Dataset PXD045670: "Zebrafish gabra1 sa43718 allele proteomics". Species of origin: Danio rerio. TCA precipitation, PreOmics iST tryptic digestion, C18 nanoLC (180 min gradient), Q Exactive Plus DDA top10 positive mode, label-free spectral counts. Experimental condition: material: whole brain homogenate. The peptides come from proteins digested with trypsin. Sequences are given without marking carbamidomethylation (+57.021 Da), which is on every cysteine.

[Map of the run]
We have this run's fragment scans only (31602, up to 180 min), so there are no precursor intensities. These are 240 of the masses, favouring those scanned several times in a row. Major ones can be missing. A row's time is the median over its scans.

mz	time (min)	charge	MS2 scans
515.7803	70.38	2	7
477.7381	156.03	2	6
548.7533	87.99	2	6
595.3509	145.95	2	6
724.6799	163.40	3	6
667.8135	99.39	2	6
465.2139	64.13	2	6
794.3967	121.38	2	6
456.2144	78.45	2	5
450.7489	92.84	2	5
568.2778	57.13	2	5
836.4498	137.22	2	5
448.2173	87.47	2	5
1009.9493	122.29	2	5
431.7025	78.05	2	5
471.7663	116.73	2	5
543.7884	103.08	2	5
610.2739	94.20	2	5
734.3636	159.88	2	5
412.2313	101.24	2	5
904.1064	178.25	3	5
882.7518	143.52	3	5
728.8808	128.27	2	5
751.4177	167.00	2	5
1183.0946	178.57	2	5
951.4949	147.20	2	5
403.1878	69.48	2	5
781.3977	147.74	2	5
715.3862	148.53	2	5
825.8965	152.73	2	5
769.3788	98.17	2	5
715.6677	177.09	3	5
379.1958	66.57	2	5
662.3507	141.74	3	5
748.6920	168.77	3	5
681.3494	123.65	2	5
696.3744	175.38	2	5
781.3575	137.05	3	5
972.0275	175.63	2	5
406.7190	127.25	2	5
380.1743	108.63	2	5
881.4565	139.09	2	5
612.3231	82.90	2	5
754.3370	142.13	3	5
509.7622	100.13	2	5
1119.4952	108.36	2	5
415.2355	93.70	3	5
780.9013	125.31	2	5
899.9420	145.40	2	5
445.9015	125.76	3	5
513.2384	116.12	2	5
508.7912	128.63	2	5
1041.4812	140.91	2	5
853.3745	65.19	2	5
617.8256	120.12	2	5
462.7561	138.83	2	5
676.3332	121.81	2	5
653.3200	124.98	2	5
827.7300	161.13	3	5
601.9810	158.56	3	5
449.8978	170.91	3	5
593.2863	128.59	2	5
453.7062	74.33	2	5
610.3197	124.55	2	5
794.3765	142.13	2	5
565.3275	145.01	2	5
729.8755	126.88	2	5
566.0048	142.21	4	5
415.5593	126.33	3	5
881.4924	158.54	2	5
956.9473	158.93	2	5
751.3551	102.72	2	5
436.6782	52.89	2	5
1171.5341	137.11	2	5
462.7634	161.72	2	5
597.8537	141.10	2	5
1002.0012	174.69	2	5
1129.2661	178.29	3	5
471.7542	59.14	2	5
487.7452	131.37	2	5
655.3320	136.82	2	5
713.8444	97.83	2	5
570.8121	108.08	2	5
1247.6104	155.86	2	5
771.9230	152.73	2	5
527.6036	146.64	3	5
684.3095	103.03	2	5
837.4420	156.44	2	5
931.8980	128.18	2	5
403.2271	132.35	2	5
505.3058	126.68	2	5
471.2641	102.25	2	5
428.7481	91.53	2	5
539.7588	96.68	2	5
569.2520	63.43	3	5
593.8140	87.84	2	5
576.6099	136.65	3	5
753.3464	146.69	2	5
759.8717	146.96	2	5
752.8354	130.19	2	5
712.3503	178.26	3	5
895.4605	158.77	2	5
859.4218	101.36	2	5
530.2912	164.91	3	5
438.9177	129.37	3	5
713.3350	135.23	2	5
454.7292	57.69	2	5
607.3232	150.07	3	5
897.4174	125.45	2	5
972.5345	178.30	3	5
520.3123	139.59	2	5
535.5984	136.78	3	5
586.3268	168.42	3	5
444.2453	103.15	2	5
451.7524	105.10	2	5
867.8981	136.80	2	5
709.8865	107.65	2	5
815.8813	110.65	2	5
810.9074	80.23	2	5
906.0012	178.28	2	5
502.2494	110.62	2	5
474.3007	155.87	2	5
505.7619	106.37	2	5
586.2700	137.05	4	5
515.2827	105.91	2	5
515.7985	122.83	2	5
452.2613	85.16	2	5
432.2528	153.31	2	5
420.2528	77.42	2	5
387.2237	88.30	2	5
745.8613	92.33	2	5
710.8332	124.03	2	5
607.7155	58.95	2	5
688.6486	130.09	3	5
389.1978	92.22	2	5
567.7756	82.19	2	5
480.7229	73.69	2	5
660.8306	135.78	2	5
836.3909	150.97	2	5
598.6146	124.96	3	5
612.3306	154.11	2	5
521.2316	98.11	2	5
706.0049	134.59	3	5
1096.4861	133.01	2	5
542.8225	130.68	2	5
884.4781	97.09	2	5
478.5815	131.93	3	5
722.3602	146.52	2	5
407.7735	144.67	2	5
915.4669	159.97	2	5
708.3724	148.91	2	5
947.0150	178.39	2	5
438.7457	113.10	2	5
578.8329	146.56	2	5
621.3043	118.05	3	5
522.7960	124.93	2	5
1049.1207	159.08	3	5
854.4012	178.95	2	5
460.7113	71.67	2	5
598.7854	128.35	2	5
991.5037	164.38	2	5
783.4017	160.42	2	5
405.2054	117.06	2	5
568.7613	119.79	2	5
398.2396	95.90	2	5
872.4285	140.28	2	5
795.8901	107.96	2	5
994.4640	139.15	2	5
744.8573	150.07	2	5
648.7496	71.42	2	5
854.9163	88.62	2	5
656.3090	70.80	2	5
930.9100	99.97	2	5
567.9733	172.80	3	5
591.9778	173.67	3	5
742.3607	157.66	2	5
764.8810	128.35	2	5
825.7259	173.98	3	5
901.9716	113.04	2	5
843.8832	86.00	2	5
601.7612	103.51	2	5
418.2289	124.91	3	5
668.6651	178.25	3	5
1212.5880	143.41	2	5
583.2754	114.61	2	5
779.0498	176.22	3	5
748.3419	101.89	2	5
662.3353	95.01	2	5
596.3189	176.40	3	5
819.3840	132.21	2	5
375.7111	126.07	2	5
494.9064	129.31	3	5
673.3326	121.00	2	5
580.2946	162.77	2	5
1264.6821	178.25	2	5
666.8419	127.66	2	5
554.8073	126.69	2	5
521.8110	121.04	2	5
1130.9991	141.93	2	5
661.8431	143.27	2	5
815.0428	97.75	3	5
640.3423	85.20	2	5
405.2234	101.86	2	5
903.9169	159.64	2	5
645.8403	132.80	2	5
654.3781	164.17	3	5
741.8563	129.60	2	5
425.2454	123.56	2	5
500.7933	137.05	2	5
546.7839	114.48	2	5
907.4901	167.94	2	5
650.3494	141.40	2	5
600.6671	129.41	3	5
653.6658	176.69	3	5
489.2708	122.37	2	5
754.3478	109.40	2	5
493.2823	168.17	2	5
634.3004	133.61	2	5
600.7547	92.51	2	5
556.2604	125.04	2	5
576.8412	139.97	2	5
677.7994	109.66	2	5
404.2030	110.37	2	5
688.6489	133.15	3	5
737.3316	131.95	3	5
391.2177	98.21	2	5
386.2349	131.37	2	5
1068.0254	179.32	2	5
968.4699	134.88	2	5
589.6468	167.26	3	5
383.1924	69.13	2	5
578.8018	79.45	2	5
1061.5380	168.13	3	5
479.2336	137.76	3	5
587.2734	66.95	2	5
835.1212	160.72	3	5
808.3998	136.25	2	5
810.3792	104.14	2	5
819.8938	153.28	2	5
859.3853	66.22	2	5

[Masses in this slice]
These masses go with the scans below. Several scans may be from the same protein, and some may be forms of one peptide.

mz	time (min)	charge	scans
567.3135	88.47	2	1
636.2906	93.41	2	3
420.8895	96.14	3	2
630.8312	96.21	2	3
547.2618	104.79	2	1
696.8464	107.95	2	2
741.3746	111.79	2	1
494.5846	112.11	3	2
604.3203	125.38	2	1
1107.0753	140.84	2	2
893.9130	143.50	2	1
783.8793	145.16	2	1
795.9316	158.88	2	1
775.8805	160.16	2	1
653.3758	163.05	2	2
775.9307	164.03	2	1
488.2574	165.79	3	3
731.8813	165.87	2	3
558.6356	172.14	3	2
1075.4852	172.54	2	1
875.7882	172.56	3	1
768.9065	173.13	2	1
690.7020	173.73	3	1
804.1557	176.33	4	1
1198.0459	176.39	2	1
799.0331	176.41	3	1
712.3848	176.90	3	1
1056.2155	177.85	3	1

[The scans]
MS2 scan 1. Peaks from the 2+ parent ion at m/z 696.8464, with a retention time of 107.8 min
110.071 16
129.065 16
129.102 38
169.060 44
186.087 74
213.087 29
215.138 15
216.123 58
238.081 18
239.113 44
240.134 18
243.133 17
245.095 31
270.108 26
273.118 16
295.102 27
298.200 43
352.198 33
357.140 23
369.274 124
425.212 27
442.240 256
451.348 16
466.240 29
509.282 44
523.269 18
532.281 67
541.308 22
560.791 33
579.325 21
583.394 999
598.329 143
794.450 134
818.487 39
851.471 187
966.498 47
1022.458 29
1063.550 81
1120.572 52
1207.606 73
Fragment matches: 425.212 is y8++, 1120.572 is y11+ +SIA, 560.791 is y11++, 1207.606 is y12+ +S, 186.087 is b2+ +QG, 273.118 is b3+ +S, 169.060 is b2-NH3+
Peptide: QGSSIAGSESARSR
Posterior probability: 0.60
Alternative assignments: none

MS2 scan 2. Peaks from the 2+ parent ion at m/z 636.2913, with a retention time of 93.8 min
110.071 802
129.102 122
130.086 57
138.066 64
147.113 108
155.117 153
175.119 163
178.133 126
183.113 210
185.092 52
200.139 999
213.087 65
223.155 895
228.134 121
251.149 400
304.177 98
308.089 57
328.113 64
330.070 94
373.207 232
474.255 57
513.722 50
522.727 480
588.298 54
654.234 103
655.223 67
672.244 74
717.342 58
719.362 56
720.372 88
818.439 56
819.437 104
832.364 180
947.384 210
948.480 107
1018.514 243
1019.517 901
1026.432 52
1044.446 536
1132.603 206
Fragment matches: 147.113 is y1+ +K, 373.207 is y3+ +PE, 474.255 is y4+ +T, 588.298 is y5+ +N, 717.342 is y6+ +E, 832.364 is y7+ +D, 1044.446 is y9+ +PD, 522.727 is y9++, 228.134 is b2+ +NL, 129.102 is y1-H2O+, 130.086 is y1-NH3+, 1026.432 is y9-H2O+, 513.722 is y9-H2O++, 200.139 is a2+, 328.113 is internal PDD, 672.244 is internal PDDENT
Peptide: NLPDDENTPEK
Posterior probability: 0.99
Alternative assignments: none

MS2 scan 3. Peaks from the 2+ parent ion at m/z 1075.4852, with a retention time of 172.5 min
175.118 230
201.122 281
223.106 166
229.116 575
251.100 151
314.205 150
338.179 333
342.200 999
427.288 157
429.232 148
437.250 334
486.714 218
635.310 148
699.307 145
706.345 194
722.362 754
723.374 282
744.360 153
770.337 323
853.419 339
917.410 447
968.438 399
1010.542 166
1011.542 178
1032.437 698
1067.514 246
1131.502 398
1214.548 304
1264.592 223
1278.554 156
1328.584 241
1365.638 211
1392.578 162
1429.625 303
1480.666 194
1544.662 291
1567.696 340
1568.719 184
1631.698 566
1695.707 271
Fragment matches: 175.118 is y1+ +R, 338.179 is y2+ +Y, 437.250 is y3+ +V, 699.307 is y5+ +M[+15.9949]D, 770.337 is y6+ +A, 917.410 is y7+ +F, 1032.437 is y8+ +D, 1131.502 is y9+ +V, 1278.554 is y10+ +M[+15.9949], 1392.578 is y11+ +N, 229.116 is b2+ +LD, 342.200 is b3+ +L, 635.310 is y5-CH4SO+, 706.345 is y6-CH4SO+, 968.438 is y8-CH4SO+, 1067.514 is y9-CH4SO+, 1214.548 is y10-CH4SO+, 1328.584 is y11-CH4SO+, 1429.625 is y12-CH4SO+, 1544.662 is y13-CH4SO+, 201.122 is a2+, 314.205 is a3+, 429.232 is internal DLLS
Peptide: LDLLSDTNM[+15.9949]VDFAM[+15.9949]DVYR
Posterior probability: 0.90
Alternative assignments: none

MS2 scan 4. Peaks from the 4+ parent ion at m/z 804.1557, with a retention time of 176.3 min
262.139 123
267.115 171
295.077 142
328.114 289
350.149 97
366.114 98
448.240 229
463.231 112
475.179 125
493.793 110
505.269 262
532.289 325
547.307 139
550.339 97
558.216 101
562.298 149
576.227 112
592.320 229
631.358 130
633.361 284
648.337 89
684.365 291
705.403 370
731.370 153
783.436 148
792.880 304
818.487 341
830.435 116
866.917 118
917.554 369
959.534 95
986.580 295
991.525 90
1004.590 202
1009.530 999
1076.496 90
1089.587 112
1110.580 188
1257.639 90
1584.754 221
Fragment matches: 262.139 is y2+ +DK, 448.240 is y4+ +SV, 547.307 is y5+ +V, 684.365 is y6+ +H, 783.436 is y7+ +V, 1009.530 is y9+ +PE, 505.269 is y9++, 1110.580 is y10+ +T, 1257.639 is y11+ +F, 1584.754 is y14+ +PDD, 792.880 is y14++, 592.320 is b5+, 705.403 is b6+ +L, 818.487 is b7+ +L, 917.554 is b8+ +V, 1004.590 is b9+ +S, 991.525 is y9-H2O+, 986.580 is b9-H2O+, 493.793 is b9-H2O++, 550.339 is b10-H2O++, 295.077 is internal M[+15.9949]M[+15.9949], 328.114 is internal PDD, 366.114 is internal AM[+15.9949]M[+15.9949], 463.231 is internal PEVH, 475.179 is internal FPDD, 562.298 is internal PEVHV, 576.227 is internal PDDFT
Peptide: IINHNLLVSLAM[+15.9949]M[+15.9949]FPDDFTPEVHVSVDK
Posterior probability: 0.99
Alternative assignments: none

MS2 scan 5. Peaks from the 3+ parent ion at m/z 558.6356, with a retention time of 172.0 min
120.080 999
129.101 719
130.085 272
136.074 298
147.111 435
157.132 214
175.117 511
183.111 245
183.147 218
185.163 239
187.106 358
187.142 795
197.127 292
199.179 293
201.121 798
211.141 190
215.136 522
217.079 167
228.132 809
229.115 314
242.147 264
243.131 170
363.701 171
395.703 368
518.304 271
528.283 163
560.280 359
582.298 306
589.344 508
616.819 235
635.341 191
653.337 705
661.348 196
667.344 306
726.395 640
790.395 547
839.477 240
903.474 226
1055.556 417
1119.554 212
Fragment matches: 175.117 is y1+ +R, 582.298 is y4+ +FM[+15.9949]L, 653.337 is y5+ +A, 790.395 is y6+ +H, 395.703 is y6++, 903.474 is y7+ +L, 1119.554 is y9+ +SE, 560.280 is y9++, 616.819 is y10++ +L, 667.344 is y11++ +T, 228.132 is b3+ +GGL, 518.304 is y4-CH4SO+, 589.344 is y5-CH4SO+, 726.395 is y6-CH4SO+, 363.701 is y6-CH4SO++, 839.477 is y7-CH4SO+, 1055.556 is y9-CH4SO+, 528.283 is y9-CH4SO++, 635.341 is y11-CH4SO++, 120.080 is immonium F
Peptide: GGLLTLSELHAFM[+15.9949]LR
Posterior probability: 0.90
Alternative assignments: none

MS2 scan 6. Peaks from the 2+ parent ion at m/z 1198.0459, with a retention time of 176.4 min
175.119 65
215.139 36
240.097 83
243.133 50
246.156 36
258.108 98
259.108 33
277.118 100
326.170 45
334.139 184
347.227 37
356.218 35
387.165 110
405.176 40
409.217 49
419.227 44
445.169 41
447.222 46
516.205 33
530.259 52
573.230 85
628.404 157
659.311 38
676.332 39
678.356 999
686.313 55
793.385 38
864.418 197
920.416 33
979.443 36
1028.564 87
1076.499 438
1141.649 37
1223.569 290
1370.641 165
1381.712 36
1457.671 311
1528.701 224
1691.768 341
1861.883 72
Fragment matches: 175.119 is y1+ +R, 246.156 is y2+ +A, 409.217 is y3+ +Y, 678.356 is y6+ +PTA, 793.385 is y7+ +D, 864.418 is y8+ +A, 979.443 is y9+ +D, 1076.499 is y10+ +P, 1223.569 is y11+ +F, 1370.641 is y12+ +F, 1457.671 is y13+ +S, 1528.701 is y14+ +A, 1691.768 is y15+ +Y, 1861.883 is y17+ +GI, 258.108 is b2+ +EQ, 405.176 is b3+ +F, 240.097 is b2-H2O+, 387.165 is b3-H2O+, 516.205 is b4-H2O+, 573.230 is b5-H2O+, 686.313 is b6-H2O+, 920.416 is b8-H2O+, 259.108 is internal FE-H2O, 277.118 is internal FE, 334.139 is internal FEG, 447.222 is internal FEGI
Peptide: EQFEGIYASFFPDADPTAYAR
Posterior probability: 0.99
Alternative assignments: none

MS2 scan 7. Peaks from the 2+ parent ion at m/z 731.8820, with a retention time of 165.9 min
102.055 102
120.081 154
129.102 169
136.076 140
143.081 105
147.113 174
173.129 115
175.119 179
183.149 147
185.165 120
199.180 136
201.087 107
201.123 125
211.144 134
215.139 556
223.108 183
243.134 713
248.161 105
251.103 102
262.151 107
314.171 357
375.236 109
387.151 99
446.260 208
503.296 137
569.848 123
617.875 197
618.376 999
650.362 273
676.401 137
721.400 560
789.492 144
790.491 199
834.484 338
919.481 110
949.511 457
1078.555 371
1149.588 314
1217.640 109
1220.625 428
Fragment matches: 175.119 is y1+ +R, 262.151 is y2+ +S, 375.236 is y3+ +L, 503.296 is y4+ +Q, 650.362 is y5+ +F, 721.400 is y6+ +A, 834.484 is y7+ +I, 949.511 is y8+ +D, 1078.555 is y9+ +E, 1149.588 is y10+ +A, 1220.625 is y11+ +A, 243.134 is b2+ +LE, 314.171 is b3+ +A, 215.139 is a2+, 143.081 is internal AA, 173.129 is internal LS-CO, 201.087 is internal EA, 201.123 is internal LS, 387.151 is internal AAED, 102.055 is immonium E, 120.081 is immonium F
Peptide: LEAAEDIAFQLSR
Posterior probability: 0.99
Alternative assignments: none

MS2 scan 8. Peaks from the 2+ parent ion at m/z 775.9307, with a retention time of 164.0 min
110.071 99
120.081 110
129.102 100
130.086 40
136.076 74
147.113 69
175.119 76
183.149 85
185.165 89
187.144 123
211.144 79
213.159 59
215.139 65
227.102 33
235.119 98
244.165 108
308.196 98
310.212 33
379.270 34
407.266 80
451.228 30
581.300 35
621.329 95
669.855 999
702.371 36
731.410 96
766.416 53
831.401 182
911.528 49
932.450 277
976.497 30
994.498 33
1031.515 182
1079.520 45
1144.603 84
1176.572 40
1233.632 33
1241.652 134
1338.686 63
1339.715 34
Fragment matches: 175.119 is y1+ +R, 451.228 is y3+ +FE, 831.401 is y7+, 932.450 is y8+ +T, 1031.515 is y9+ +V, 1144.603 is y10+ +I, 1241.652 is y11+ +P, 621.329 is y11++, 1338.686 is y12+ +P, 669.855 is y12++, 213.159 is b2+ +IV, 310.212 is b3+ +P, 407.266 is b4+ +P, 185.165 is a2+, 379.270 is a4+, 183.149 is internal PI-CO, 211.144 is internal PI, 227.102 is internal PE, 308.196 is internal PPI, 120.081 is immonium F
Peptide: IVPPIVTGPPEFER
Posterior probability: 0.99
Alternative assignments: none

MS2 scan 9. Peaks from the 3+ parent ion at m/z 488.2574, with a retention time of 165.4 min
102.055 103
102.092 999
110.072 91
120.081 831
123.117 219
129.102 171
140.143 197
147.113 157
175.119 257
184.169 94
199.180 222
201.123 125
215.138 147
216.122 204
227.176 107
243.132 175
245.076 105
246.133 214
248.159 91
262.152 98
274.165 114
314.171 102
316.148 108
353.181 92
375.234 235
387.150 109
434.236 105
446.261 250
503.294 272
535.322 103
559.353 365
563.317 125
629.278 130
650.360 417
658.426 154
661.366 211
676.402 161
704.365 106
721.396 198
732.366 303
The same neutral mass as scan 7, at another charge and at about the same time. The peaks in common include scan 7's b2+, b3+, y1+, y2+, y3+, y4+, y5+ and y6+.
Fragment matches: 175.119 is y1+ +R, 262.152 is y2+ +S, 375.234 is y3+ +L, 503.294 is y4+ +Q, 650.360 is y5+ +F, 721.396 is y6+ +A, 243.132 is b2+ +LE, 314.171 is b3+ +A, 629.278 is b6+ +AED, 704.365 is y6-NH3+, 215.138 is a2+, 387.150 is internal AAED, 102.055 is immonium E, 120.081 is immonium F
Peptide: LEAAEDIAFQLSR
Posterior probability: 0.99
Alternative assignments: none

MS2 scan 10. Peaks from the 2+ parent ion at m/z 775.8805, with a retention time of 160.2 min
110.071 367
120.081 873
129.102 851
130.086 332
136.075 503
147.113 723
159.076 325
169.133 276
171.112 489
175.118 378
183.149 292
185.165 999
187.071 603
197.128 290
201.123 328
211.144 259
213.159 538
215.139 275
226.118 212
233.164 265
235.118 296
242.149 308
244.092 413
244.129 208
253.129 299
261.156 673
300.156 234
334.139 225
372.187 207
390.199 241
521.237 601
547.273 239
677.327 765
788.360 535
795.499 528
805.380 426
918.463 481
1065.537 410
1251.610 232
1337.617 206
Fragment matches: 147.113 is y1+ +K, 261.156 is y2+ +N, 390.199 is y3+ +E, 521.237 is y4+ +M, 677.327 is y6+ +GV, 805.380 is y7+ +Q, 918.463 is y8+ +I, 1065.537 is y9+ +F, 1251.610 is y11+ +GE, 171.112 is b2+ +IG, 300.156 is b3+ +E, 129.102 is y1-H2O+, 130.086 is y1-NH3+, 244.129 is y2-NH3+, 372.187 is y3-H2O+, 788.360 is y7-NH3+, 159.076 is internal GE-CO, 187.071 is internal GE, 242.149 is internal IQ, 244.092 is internal EN, 334.139 is internal GEF, 120.081 is immonium F
Peptide: IGEGEFIQGVMENK
Posterior probability: 0.99
Alternative assignments: none

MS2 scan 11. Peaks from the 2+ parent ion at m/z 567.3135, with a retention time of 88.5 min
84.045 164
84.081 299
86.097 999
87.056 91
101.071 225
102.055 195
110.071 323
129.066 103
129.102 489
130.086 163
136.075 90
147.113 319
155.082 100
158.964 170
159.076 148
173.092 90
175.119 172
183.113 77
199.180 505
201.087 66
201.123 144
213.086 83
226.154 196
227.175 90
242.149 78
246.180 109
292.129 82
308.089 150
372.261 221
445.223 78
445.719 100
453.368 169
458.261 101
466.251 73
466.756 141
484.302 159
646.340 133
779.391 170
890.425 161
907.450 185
Fragment matches: 147.113 is y1+ +K, 372.261 is y3+ +PK, 779.391 is y6+ +YDE, 907.450 is y7+ +Q, 227.175 is b2+ +LI, 129.102 is y1-H2O+, 130.086 is y1-NH3+, 242.149 is y4-H2O++, 890.425 is y7-NH3+, 445.223 is y7-H2O++, 445.719 is y7-NH3++, 199.180 is a2+, 226.154 is internal PK, 292.129 is internal QY, 84.045 is immonium E-H2O, 84.081 is immonium K-NH3, 86.097 is immonium L/I, 101.071 is immonium Q, 102.055 is immonium E, 136.075 is immonium Y
Peptide: LIQYDEPKK
Posterior probability: 0.99
Alternative assignments: none

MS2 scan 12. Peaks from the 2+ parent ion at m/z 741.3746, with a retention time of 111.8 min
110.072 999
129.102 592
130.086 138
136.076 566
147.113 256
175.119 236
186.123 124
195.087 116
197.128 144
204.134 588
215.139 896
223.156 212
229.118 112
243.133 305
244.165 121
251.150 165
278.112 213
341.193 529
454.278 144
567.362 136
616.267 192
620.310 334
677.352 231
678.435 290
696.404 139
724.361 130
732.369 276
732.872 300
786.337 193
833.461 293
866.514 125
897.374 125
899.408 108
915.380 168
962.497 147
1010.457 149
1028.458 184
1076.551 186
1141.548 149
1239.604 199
Fragment matches: 147.113 is y1+ +K, 204.134 is y2+ +G, 341.193 is y3+ +H, 454.278 is y4+ +L, 567.362 is y5+ +L, 696.404 is y6+ +E, 833.461 is y7+ +H, 962.497 is y8+ +E, 1076.551 is y9+ +N, 1239.604 is y10+ +Y, 620.310 is y10++, 243.133 is b2+ +EI, 786.337 is b6+, 915.380 is b7+ +E, 1028.458 is b8+ +L, 1141.548 is b9+ +L, 129.102 is y1-H2O+, 130.086 is y1-NH3+, 186.123 is y2-H2O+, 897.374 is b7-H2O+, 1010.457 is b8-H2O+, 215.139 is a2+, 732.369 is p-H2O++, 195.087 is internal HG, 223.156 is internal LH-CO, 251.150 is internal LH, 278.112 is internal YN, 110.072 is immonium H, 136.076 is immonium Y, 732.872 is p-H2O++ isotope
Peptide: EIYNEHELLHGK
Posterior probability: 0.99
Alternative assignments: none

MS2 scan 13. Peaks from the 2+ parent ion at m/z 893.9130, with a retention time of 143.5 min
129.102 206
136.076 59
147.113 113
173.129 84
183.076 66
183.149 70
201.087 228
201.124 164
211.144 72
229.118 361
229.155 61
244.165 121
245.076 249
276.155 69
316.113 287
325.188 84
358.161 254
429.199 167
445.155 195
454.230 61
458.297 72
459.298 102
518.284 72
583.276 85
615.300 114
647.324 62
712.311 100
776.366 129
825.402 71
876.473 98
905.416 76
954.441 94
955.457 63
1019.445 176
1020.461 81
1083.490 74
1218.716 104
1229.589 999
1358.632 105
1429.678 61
Fragment matches: 147.113 is y1+ +K, 276.155 is y2+ +E, 518.284 is y4+ +LE, 647.324 is y5+ +E, 776.366 is y6+ +E, 905.416 is y7+ +E, 1019.445 is y8+ +N, 1229.589 is y10+ +PL, 615.300 is y10++, 1358.632 is y11+ +E, 1429.678 is y12+ +A, 229.118 is b2+ +ID, 358.161 is b3+ +E, 429.199 is b4+ +A, 129.102 is y1-H2O+, 201.124 is a2+, 183.076 is internal EA-H2O, 183.149 is internal PL-CO, 201.087 is internal EA, 211.144 is internal PL, 245.076 is internal DE, 316.113 is internal DEA, 325.188 is internal PLN, 445.155 is internal DEAE, 454.230 is internal EPLN, 583.276 is internal PLNEE, 712.311 is internal PLNEEE
Peptide: IDEAEPLNEEELEEK
Posterior probability: 0.99
Alternative assignments: none

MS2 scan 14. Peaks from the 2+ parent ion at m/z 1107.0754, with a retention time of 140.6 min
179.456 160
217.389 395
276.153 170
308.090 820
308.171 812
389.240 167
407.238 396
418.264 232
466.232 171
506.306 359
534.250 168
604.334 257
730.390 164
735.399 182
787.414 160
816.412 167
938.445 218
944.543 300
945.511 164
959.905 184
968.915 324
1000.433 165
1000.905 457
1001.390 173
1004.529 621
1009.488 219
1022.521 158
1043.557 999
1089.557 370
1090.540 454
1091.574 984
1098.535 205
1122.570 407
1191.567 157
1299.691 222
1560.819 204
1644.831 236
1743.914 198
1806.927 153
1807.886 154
Fragment matches: 276.153 is y2+ +EK, 389.240 is y3+ +I, 1004.529 is y8+, 1091.574 is y9+ +S, 1560.819 is y14+, 1806.927 is y16+ +VM[+15.9949], 308.171 is b3+ +LGH, 407.238 is b4+ +V, 506.306 is b5+ +V, 938.445 is b9+, 1009.488 is b10+ +A, 1122.570 is b11+ +I, 1807.886 is b17-NH3+
Peptide: LGHVVM[+15.9949]GNNAISPYQQVIEK
Posterior probability: 0.99
Alternative assignments: none

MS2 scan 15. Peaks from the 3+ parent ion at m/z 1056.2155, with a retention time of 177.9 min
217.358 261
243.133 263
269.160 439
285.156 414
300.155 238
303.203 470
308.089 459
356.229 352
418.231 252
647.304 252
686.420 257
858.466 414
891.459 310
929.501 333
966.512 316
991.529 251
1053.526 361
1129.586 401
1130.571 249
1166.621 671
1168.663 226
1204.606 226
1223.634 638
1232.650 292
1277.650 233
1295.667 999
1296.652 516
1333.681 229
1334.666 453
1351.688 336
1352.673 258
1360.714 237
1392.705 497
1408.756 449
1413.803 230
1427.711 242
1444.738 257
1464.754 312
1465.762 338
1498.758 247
Fragment matches: 686.420 is y6+, 858.466 is y8+ +GD, 929.501 is y9+ +A, 1129.586 is y11+ +AE
Peptide: QAAIISAEGDSQAALLIANSLAEAGDGLVELR
Posterior probability: 0.60
Alternative assignments: none

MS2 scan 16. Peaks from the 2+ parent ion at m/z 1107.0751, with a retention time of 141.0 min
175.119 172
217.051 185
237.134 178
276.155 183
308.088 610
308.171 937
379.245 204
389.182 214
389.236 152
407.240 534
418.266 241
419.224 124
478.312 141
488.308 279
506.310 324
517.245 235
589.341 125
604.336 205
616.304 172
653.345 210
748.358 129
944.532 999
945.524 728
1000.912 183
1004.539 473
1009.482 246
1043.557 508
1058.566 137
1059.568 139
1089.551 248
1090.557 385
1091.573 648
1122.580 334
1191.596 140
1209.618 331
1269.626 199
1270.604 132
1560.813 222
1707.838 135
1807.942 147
The same precursor as scan 14 and at about the same time. The peaks in common include scan 14's b5+, b10+, b11+, y2+, y3+, y8+, y9+ and y14+.
Fragment matches: 276.155 is y2+ +EK, 389.236 is y3+ +I, 488.308 is y4+ +V, 1004.539 is y8+, 1091.573 is y9+ +S, 1560.813 is y14+, 1707.838 is y15+ +M[+15.9949], 308.171 is b3+ +LGH, 407.240 is b4+ +V, 506.310 is b5+ +V, 653.345 is b6+ +M[+15.9949], 1009.482 is b10+, 1122.580 is b11+ +I, 1209.618 is b12+ +S, 589.341 is b6-CH4SO+, 1191.596 is b12-H2O+, 379.245 is a4+, 478.312 is a5+, 237.134 is internal HV, 389.182 is internal PYQ
Peptide: LGHVVM[+15.9949]GNNAISPYQQVIEK
Posterior probability: 0.99
Alternative assignments: none

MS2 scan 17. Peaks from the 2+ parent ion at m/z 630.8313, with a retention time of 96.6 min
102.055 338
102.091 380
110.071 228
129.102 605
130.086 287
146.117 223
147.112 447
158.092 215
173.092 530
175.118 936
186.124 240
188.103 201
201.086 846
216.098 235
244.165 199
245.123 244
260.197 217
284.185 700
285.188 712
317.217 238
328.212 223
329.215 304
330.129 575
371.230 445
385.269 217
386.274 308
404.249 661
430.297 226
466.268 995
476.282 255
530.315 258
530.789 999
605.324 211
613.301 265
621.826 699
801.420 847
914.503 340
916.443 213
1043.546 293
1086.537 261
Fragment matches: 175.118 is y1+ +R, 476.282 is y4+ +TLS, 605.324 is y5+ +E, 466.268 is y8++ +IGR, 530.789 is y9++ +E, 201.086 is b2+ +AE, 330.129 is b3+ +E, 1086.537 is b10+, 158.092 is y1-NH3+, 245.123 is y2-NH3+, 801.420 is y7-NH3+, 914.503 is y8-NH3+, 1043.546 is y9-NH3+, 173.092 is a2+, 621.826 is p-H2O++, 102.055 is immonium E
Peptide: AEEIGRETLSR
Posterior probability: 0.99
Alternative assignments: none

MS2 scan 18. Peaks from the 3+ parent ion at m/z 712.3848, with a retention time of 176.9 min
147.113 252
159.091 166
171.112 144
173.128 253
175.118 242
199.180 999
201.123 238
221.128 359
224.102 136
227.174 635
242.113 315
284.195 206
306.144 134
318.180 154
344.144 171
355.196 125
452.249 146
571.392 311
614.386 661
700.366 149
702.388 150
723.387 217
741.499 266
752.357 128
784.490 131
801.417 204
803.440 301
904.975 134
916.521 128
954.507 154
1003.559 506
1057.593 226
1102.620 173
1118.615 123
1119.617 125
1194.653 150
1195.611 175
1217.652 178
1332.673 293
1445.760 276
Fragment matches: 147.113 is y1+ +K, 452.249 is y4+ +TFG, 702.388 is y6+ +HL, 803.440 is y7+ +T, 916.521 is y8+ +L, 1003.559 is y9+ +S, 1102.620 is y10+ +V, 1217.652 is y11+ +D, 1332.673 is y12+ +D, 1445.760 is y13+ +L, 723.387 is y13++, 242.113 is b3-H2O+, 284.195 is internal GLI, 306.144 is internal TFG, 318.180 is internal FGL, 344.144 is internal LDD
Peptide: ASTFGLILDDVSLTHLTFGK
Posterior probability: 0.99
Alternative assignments: none

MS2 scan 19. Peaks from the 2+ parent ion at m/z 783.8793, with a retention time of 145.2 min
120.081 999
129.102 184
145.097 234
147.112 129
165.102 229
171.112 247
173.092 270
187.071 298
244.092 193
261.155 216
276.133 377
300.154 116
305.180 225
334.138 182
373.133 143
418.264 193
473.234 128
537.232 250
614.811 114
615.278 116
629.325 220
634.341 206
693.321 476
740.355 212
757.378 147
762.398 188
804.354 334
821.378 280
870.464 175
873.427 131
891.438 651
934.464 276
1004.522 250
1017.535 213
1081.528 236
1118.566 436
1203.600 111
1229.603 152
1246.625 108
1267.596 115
Relative to scan 10, the neutral mass is about 16.00 Da heavier. Recurring here: scan 10's b2+, b3+, y1+ and y2+. Shifted by that mass: scan 10's y4+ to 537.232, y6+ to 693.321, y7+ to 821.378, y8+ to 934.464, y9+ to 1081.528.
Fragment matches: 147.112 is y1+ +K, 261.155 is y2+ +N, 537.232 is y4+ +M[+15.9949]E, 693.321 is y6+ +GV, 821.378 is y7+ +Q, 934.464 is y8+ +I, 1081.528 is y9+ +F, 1267.596 is y11+ +GE, 171.112 is b2+ +IG, 300.154 is b3+ +E, 129.102 is y1-H2O+, 473.234 is y4-CH4SO+, 629.325 is y6-CH4SO+, 757.378 is y7-CH4SO+, 804.354 is y7-NH3+, 870.464 is y8-CH4SO+, 1017.535 is y9-CH4SO+, 1203.600 is y11-CH4SO+, 615.278 is b6-H2O+, 244.092 is internal GEG, 334.138 is internal GEF, 373.133 is internal GEGE, 120.081 is immonium F
Peptide: IGEGEFIQGVM[+15.9949]ENK
Posterior probability: 0.99
Alternative assignments: none
Likely co-fragmented peptide: TAFQNIEQSELGTK (2+), giving 173.092 is b2+, 305.180 is y3+, 418.264 is y4+, 634.341 is y6+, 762.398 is y7+, 891.438 is y8+, 1004.522 is y9+, 1118.566 is y10+, 1246.625 is y11+

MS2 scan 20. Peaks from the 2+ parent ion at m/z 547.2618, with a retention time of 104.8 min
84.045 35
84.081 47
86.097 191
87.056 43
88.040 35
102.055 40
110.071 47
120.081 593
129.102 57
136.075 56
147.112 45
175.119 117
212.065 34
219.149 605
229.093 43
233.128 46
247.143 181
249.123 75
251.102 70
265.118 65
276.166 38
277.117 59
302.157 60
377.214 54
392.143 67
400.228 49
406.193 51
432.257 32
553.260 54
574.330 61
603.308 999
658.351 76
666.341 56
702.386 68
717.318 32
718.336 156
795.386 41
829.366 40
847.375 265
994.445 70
Fragment matches: 175.119 is y1+ +R, 276.166 is y2+ +T, 377.214 is y3+ +T, 603.308 is y5+ +PE, 302.157 is y5++, 718.336 is y6+ +D, 847.375 is y7+ +E, 994.445 is y8+ +F, 247.143 is b2+ +VF, 829.366 is y7-H2O+, 219.149 is a2+, 249.123 is internal FE-CO, 277.117 is internal FE, 392.143 is internal FED, 84.045 is immonium E-H2O, 88.040 is immonium D, 102.055 is immonium E, 120.081 is immonium F
Peptide: VFEDPETTR
Posterior probability: 0.99
Alternative assignments: none

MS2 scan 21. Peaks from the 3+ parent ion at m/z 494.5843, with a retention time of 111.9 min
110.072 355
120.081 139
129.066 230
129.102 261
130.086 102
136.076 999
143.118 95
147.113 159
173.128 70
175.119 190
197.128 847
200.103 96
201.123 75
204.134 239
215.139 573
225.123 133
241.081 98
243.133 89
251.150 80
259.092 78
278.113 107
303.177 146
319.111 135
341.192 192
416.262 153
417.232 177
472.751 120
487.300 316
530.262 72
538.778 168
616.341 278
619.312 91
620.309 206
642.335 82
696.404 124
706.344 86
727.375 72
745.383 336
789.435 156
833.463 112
Same neutral mass as scan 12, at another charge and at about the same time. Recurring here: that scan's b2+, y1+, y2+, y3+, y6+, y7+ and y10++.
Fragment matches: 147.113 is y1+ +K, 204.134 is y2+ +G, 341.192 is y3+ +H, 696.404 is y6+ +ELL, 833.463 is y7+ +H, 417.232 is y7++, 538.778 is y9++ +NE, 620.309 is y10++ +Y, 243.133 is b2+ +EI, 129.102 is y1-H2O+, 130.086 is y1-NH3+, 472.751 is y8-H2O++, 530.262 is y9-NH3++, 225.123 is b2-H2O+, 215.139 is a2+, 251.150 is internal LH, 278.113 is internal YN, 110.072 is immonium H, 136.076 is immonium Y
Peptide: EIYNEHELLHGK
Posterior probability: 0.99
Alternative assignments: none
Likely co-fragmented peptide: ELEEALQR (2+), giving 175.119 is y1+, 303.177 is y2+, 416.262 is y3+, 487.300 is y4+, 616.341 is y5+, 745.383 is y6+

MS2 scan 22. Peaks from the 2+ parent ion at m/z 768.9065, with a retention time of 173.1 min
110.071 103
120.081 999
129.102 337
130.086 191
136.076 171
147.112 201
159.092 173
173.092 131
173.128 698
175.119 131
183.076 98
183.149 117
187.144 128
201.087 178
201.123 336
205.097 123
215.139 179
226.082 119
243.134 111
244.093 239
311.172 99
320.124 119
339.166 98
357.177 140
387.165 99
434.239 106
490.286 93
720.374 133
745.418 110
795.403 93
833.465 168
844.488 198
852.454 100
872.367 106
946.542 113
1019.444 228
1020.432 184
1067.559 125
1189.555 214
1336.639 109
Fragment matches: 147.112 is y1+ +K, 434.239 is y3+ +WT, 852.454 is y7+, 1067.559 is y9+ +SQ, 244.093 is b2+ +EN, 357.177 is b3+ +L, 129.102 is y1-H2O+, 130.086 is y1-NH3+, 226.082 is b2-H2O+, 339.166 is b3-H2O+, 120.081 is immonium F, 159.092 is immonium W
Peptide: ENLLSQGFTIWTK
Posterior probability: 0.99
Alternative assignments: none

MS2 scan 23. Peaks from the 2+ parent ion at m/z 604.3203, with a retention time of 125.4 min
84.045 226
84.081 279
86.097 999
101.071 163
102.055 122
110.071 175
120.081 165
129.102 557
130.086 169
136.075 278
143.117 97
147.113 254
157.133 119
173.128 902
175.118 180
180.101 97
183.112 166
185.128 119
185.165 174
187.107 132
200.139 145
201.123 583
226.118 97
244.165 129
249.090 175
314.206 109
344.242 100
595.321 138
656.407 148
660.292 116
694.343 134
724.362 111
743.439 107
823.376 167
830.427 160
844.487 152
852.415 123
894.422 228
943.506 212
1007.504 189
Fragment matches: 147.113 is y1+ +K, 894.422 is y8+, 1007.504 is y9+ +L, 201.123 is b2+ +TV, 314.206 is b3+ +L, 129.102 is y1-H2O+, 130.086 is y1-NH3+, 183.112 is b2-H2O+, 173.128 is a2+, 595.321 is p-H2O++, 187.107 is internal SV, 84.045 is immonium Q-NH3, 84.081 is immonium K-NH3, 86.097 is immonium L/I, 101.071 is immonium Q
Peptide: TVLQSVSVCSK
Posterior probability: 0.45
Alternative assignments: none

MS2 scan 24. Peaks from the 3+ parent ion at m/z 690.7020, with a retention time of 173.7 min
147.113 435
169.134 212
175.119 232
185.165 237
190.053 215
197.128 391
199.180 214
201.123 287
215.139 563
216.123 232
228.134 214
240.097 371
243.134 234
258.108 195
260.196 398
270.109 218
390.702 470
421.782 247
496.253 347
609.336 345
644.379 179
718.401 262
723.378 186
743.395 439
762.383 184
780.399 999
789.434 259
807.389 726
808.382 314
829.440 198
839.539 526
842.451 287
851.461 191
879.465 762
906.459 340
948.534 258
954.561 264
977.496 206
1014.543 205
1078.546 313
Fragment matches: 147.113 is y1+ +K, 260.196 is y2+ +L, 807.389 is y7+, 906.459 is y8+ +V, 977.496 is y9+ +A, 1078.546 is y10+ +T, 496.253 is b5+, 609.336 is b6+ +I, 723.378 is b7+ +N, 780.399 is b8+ +G, 390.702 is b8++, 879.465 is b9+ +V, 743.395 is y7-CH4SO+, 1014.543 is y10-CH4SO+, 762.383 is b8-H2O+, 197.128 is internal LT-H2O, 201.123 is internal TV, 215.139 is internal LT, 228.134 is internal IN
Peptide: HGTTVINGVLTAVGLM[+15.9949]DDLK
Posterior probability: 0.99
Alternative assignments: none

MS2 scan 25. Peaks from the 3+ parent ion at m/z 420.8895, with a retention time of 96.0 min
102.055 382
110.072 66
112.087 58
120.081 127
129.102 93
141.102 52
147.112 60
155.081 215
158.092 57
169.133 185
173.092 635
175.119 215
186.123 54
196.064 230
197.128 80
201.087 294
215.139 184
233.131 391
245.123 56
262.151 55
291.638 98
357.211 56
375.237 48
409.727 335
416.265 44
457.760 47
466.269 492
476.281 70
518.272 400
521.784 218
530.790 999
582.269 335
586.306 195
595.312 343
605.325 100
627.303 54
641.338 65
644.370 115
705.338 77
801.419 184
The same neutral mass as scan 17, in a different charge state. Shared peaks include scan 17's b2+, y1+, y4+, y5+, y8++ and y9++.
Fragment matches: 175.119 is y1+ +R, 262.151 is y2+ +S, 375.237 is y3+ +L, 476.281 is y4+ +T, 605.325 is y5+ +E, 409.727 is y7++ +GR, 466.269 is y8++ +I, 530.790 is y9++ +E, 595.312 is y10++ +E, 201.087 is b2+ +AE, 158.092 is y1-NH3+, 245.123 is y2-NH3+, 801.419 is y7-NH3+, 457.760 is y8-NH3++, 521.784 is y9-H2O++, 586.306 is y10-H2O++, 173.092 is a2+, 197.128 is internal TL-H2O, 215.139 is internal TL, 102.055 is immonium E, 112.087 is immonium R-NH3
Peptide: AEEIGRETLSR
Posterior probability: 0.99
Alternative assignments: none

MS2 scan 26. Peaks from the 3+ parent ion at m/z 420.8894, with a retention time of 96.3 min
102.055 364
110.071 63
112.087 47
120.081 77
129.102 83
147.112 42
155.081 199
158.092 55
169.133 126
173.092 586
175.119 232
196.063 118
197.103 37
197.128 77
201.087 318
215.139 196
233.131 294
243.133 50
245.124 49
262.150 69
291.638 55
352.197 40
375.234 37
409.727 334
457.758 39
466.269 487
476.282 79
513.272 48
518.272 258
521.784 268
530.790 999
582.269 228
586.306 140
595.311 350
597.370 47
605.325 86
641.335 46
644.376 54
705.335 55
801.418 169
Same precursor as scan 25 and at about the same time. The peaks in common include that scan's y2+, y3+, y4+, y5+, y7++, y8++, y9++ and y10++.
Fragment matches: 175.119 is y1+ +R, 262.150 is y2+ +S, 375.234 is y3+ +L, 476.282 is y4+ +T, 605.325 is y5+ +E, 409.727 is y7++ +GR, 466.269 is y8++ +I, 530.790 is y9++ +E, 595.311 is y10++ +E, 201.087 is b2+ +AE, 158.092 is y1-NH3+, 245.124 is y2-NH3+, 801.418 is y7-NH3+, 457.758 is y8-NH3++, 521.784 is y9-H2O++, 586.306 is y10-H2O++, 173.092 is a2+, 197.128 is internal TL-H2O, 215.139 is internal TL, 243.133 is internal EI, 102.055 is immonium E, 112.087 is immonium R-NH3
Peptide: AEEIGRETLSR
Posterior probability: 0.99
Alternative assignments: none

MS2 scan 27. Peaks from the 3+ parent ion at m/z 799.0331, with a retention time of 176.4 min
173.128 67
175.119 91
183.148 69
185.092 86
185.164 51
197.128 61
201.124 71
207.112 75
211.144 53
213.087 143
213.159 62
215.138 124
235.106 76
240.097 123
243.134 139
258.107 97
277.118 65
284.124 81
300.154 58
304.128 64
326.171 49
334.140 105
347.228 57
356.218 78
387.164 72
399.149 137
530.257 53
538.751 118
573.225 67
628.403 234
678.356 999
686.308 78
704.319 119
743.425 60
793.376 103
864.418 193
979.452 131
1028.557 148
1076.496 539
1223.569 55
Same neutral mass as scan 6, at another charge and at about the same time. Shared peaks include that scan's b2+, y1+, y6+, y7+, y8+, y9+, y10+ and y11+.
Fragment matches: 175.119 is y1+ +R, 678.356 is y6+, 793.376 is y7+ +D, 864.418 is y8+ +A, 979.452 is y9+ +D, 1076.496 is y10+ +P, 538.751 is y10++, 1223.569 is y11+ +F, 258.107 is b2+ +EQ, 704.319 is b6+, 240.097 is b2-H2O+, 387.164 is b3-H2O+, 573.225 is b5-H2O+, 686.308 is b6-H2O+, 185.092 is internal PD-CO, 207.112 is internal YA-CO, 213.087 is internal PD, 235.106 is internal YA, 277.118 is internal FE, 284.124 is internal PDA, 300.154 is internal EGI, 334.140 is internal FEG, 399.149 is internal PDAD
Peptide: EQFEGIYASFFPDADPTAYAR
Posterior probability: 0.90
Alternative assignments: none

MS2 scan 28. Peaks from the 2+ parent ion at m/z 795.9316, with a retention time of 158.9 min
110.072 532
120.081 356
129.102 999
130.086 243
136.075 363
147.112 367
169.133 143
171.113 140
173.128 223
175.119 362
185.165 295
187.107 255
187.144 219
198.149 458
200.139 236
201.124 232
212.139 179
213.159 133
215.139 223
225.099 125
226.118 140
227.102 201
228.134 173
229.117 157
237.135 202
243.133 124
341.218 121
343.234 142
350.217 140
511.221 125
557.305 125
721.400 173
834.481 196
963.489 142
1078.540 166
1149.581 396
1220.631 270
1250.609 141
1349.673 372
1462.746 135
Against scan 7, the neutral mass is about 128.10 Da heavier. Recurring here: scan 7's y1+, y6+, y7+, y9+, y10+ and y11+.
Fragment matches: 175.119 is y1+ +R, 721.400 is y6+, 834.481 is y7+ +I, 1078.540 is y9+ +ED, 1149.581 is y10+ +A, 1220.631 is y11+ +A, 1349.673 is y12+ +E, 1462.746 is y13+ +L, 343.234 is a3+, 120.081 is immonium F
Peptide: KLEAAEDIAFQLSR
Posterior probability: 0.99
Alternative assignments: none

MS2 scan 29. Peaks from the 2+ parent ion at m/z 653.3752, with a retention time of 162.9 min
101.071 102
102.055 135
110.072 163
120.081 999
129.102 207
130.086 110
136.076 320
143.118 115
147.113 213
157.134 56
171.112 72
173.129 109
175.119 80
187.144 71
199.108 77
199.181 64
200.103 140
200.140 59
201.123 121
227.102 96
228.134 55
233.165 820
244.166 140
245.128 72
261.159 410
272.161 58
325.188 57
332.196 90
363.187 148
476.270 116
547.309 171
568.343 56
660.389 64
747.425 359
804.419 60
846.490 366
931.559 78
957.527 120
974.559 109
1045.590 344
Fragment matches: 147.113 is y1+ +K, 363.187 is y3+ +SE, 476.270 is y4+ +L, 547.309 is y5+ +A, 660.389 is y6+ +L, 747.425 is y7+ +S, 846.490 is y8+ +V, 974.559 is y9+ +Q, 1045.590 is y10+ +A, 261.159 is b2+ +FL, 332.196 is b3+ +A, 129.102 is y1-H2O+, 130.086 is y1-NH3+, 957.527 is y9-NH3+, 233.165 is a2+, 173.129 is internal SL-CO, 200.103 is internal AQ, 200.140 is internal QV-CO, 201.123 is internal SL, 228.134 is internal QV, 272.161 is internal SLA, 101.071 is immonium Q, 102.055 is immonium E, 120.081 is immonium F
Peptide: FLAQVSLALSEK
Posterior probability: 0.99
Alternative assignments: none

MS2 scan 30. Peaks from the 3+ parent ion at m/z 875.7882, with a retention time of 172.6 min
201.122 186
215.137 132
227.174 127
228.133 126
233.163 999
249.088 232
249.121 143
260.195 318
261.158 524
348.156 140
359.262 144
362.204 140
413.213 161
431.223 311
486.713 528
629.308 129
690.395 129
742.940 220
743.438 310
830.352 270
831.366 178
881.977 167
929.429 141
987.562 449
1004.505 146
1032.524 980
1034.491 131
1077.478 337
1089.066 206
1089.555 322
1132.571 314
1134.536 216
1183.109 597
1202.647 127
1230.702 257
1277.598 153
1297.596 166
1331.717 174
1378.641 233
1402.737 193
Fragment matches: 260.195 is y2+ +LK, 359.262 is y3+ +V, 690.395 is y6+ +TTE, 987.562 is y9+ +PSI, 742.940 is y13++, 881.977 is y15++ +YD, 1032.524 is y18++ +GED, 1089.066 is y19++ +I, 1132.571 is y20++ +S, 1183.109 is y21++ +T, 261.158 is b2+ +IF, 362.204 is b3+ +T, 431.223 is b4-H2O+, 233.163 is a2+, 201.122 is internal SI, 215.137 is internal IT, 249.121 is internal FT, 629.308 is internal PSITTE, 743.438 is y13++ isotope
Peptide: IFTSIGEDYDERVLPSITTEVLK
Posterior probability: 0.90
Alternative assignments: none

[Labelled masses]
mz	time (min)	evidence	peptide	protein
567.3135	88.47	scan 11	LIQYDEPKK	rcvrna
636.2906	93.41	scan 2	NLPDDENTPEK	rcvrna
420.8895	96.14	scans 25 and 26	AEEIGRETLSR	hbae3
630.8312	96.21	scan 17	AEEIGRETLSR	hbae3
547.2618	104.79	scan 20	VFEDPETTR	eif3ea
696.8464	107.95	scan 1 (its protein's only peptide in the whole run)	QGSSIAGSESARSR (uncertain)	cep41, if the peptide is right (rests on one peptide)
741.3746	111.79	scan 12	EIYNEHELLHGK	eif3ea
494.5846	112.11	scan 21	EIYNEHELLHGK	eif3ea
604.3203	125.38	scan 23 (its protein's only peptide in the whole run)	TVLQSVSVCSK (only a guess)	ntsr1, if the peptide is right (rests on one peptide)
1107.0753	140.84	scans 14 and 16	LGHVVM[+15.9949]GNNAISPYQQVIEK	eif3ea
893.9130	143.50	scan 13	IDEAEPLNEEELEEK	smarca5
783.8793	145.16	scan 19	IGEGEFIQGVM[+15.9949]ENK	rcvrna
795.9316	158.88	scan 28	KLEAAEDIAFQLSR	phb
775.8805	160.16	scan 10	IGEGEFIQGVMENK	rcvrna
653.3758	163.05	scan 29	FLAQVSLALSEK	hbae3
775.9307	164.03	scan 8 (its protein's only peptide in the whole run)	IVPPIVTGPPEFER	mgst2 (rests on one peptide)
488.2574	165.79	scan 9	LEAAEDIAFQLSR	phb
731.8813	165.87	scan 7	LEAAEDIAFQLSR	phb
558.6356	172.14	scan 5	GGLLTLSELHAFM[+15.9949]LR	hbae3
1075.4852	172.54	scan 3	LDLLSDTNM[+15.9949]VDFAM[+15.9949]DVYR	eif3ea
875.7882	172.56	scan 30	IFTSIGEDYDERVLPSITTEVLK	phb
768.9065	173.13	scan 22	ENLLSQGFTIWTK	smarca5
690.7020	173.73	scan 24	HGTTVINGVLTAVGLM[+15.9949]DDLK	hbae3
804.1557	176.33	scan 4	IINHNLLVSLAM[+15.9949]M[+15.9949]FPDDFTPEVHVSVDK	hbae3
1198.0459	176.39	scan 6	EQFEGIYASFFPDADPTAYAR	rcvrna
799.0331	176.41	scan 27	EQFEGIYASFFPDADPTAYAR	rcvrna
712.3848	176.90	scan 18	ASTFGLILDDVSLTHLTFGK	phb
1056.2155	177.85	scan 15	QAAIISAEGDSQAALLIANSLAEAGDGLVELR (uncertain)	phb, if the peptide is right

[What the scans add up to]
- Scans 2, 6, 10, 11, 19 and 27: 4 peptides of Recoverin a (rcvrna, Q4V8S2). These scans cover residues 47-67, 140-150, 167-180 and 185-193 of its 203 residues.
- Scans 3, 12, 14, 16, 20 and 21: 4 peptides of Eukaryotic translation initiation factor 3 subunit E-A (eif3ea, Q6DRI1). These scans cover residues 30-59, 95-103 and 389-408 of its 446 residues.
- Scans 4, 5, 17, 24, 25, 26 and 29: 5 peptides of Hbae3 protein (hbae3, Q7ZYZ4). These scans cover residues 22-32, 60-94 and 102-141 of its 143 residues.
- Scans 7, 9, 18, 28 and 30: 4 peptides of Prohibitin 1 isoform X1 (phb, A0AC58IDC6). These scans cover residues 105-127, 157-176 and 239-252 of its 271 residues. Scan 15 may belong here too.
- Scans 13 and 22: 2 peptides of SWI/SNF-related matrix-associated actin-dependent regulator of chromatin subfamily A member 5 (smarca5, B8A552). These scans cover residues 802-829 of its 1035 residues.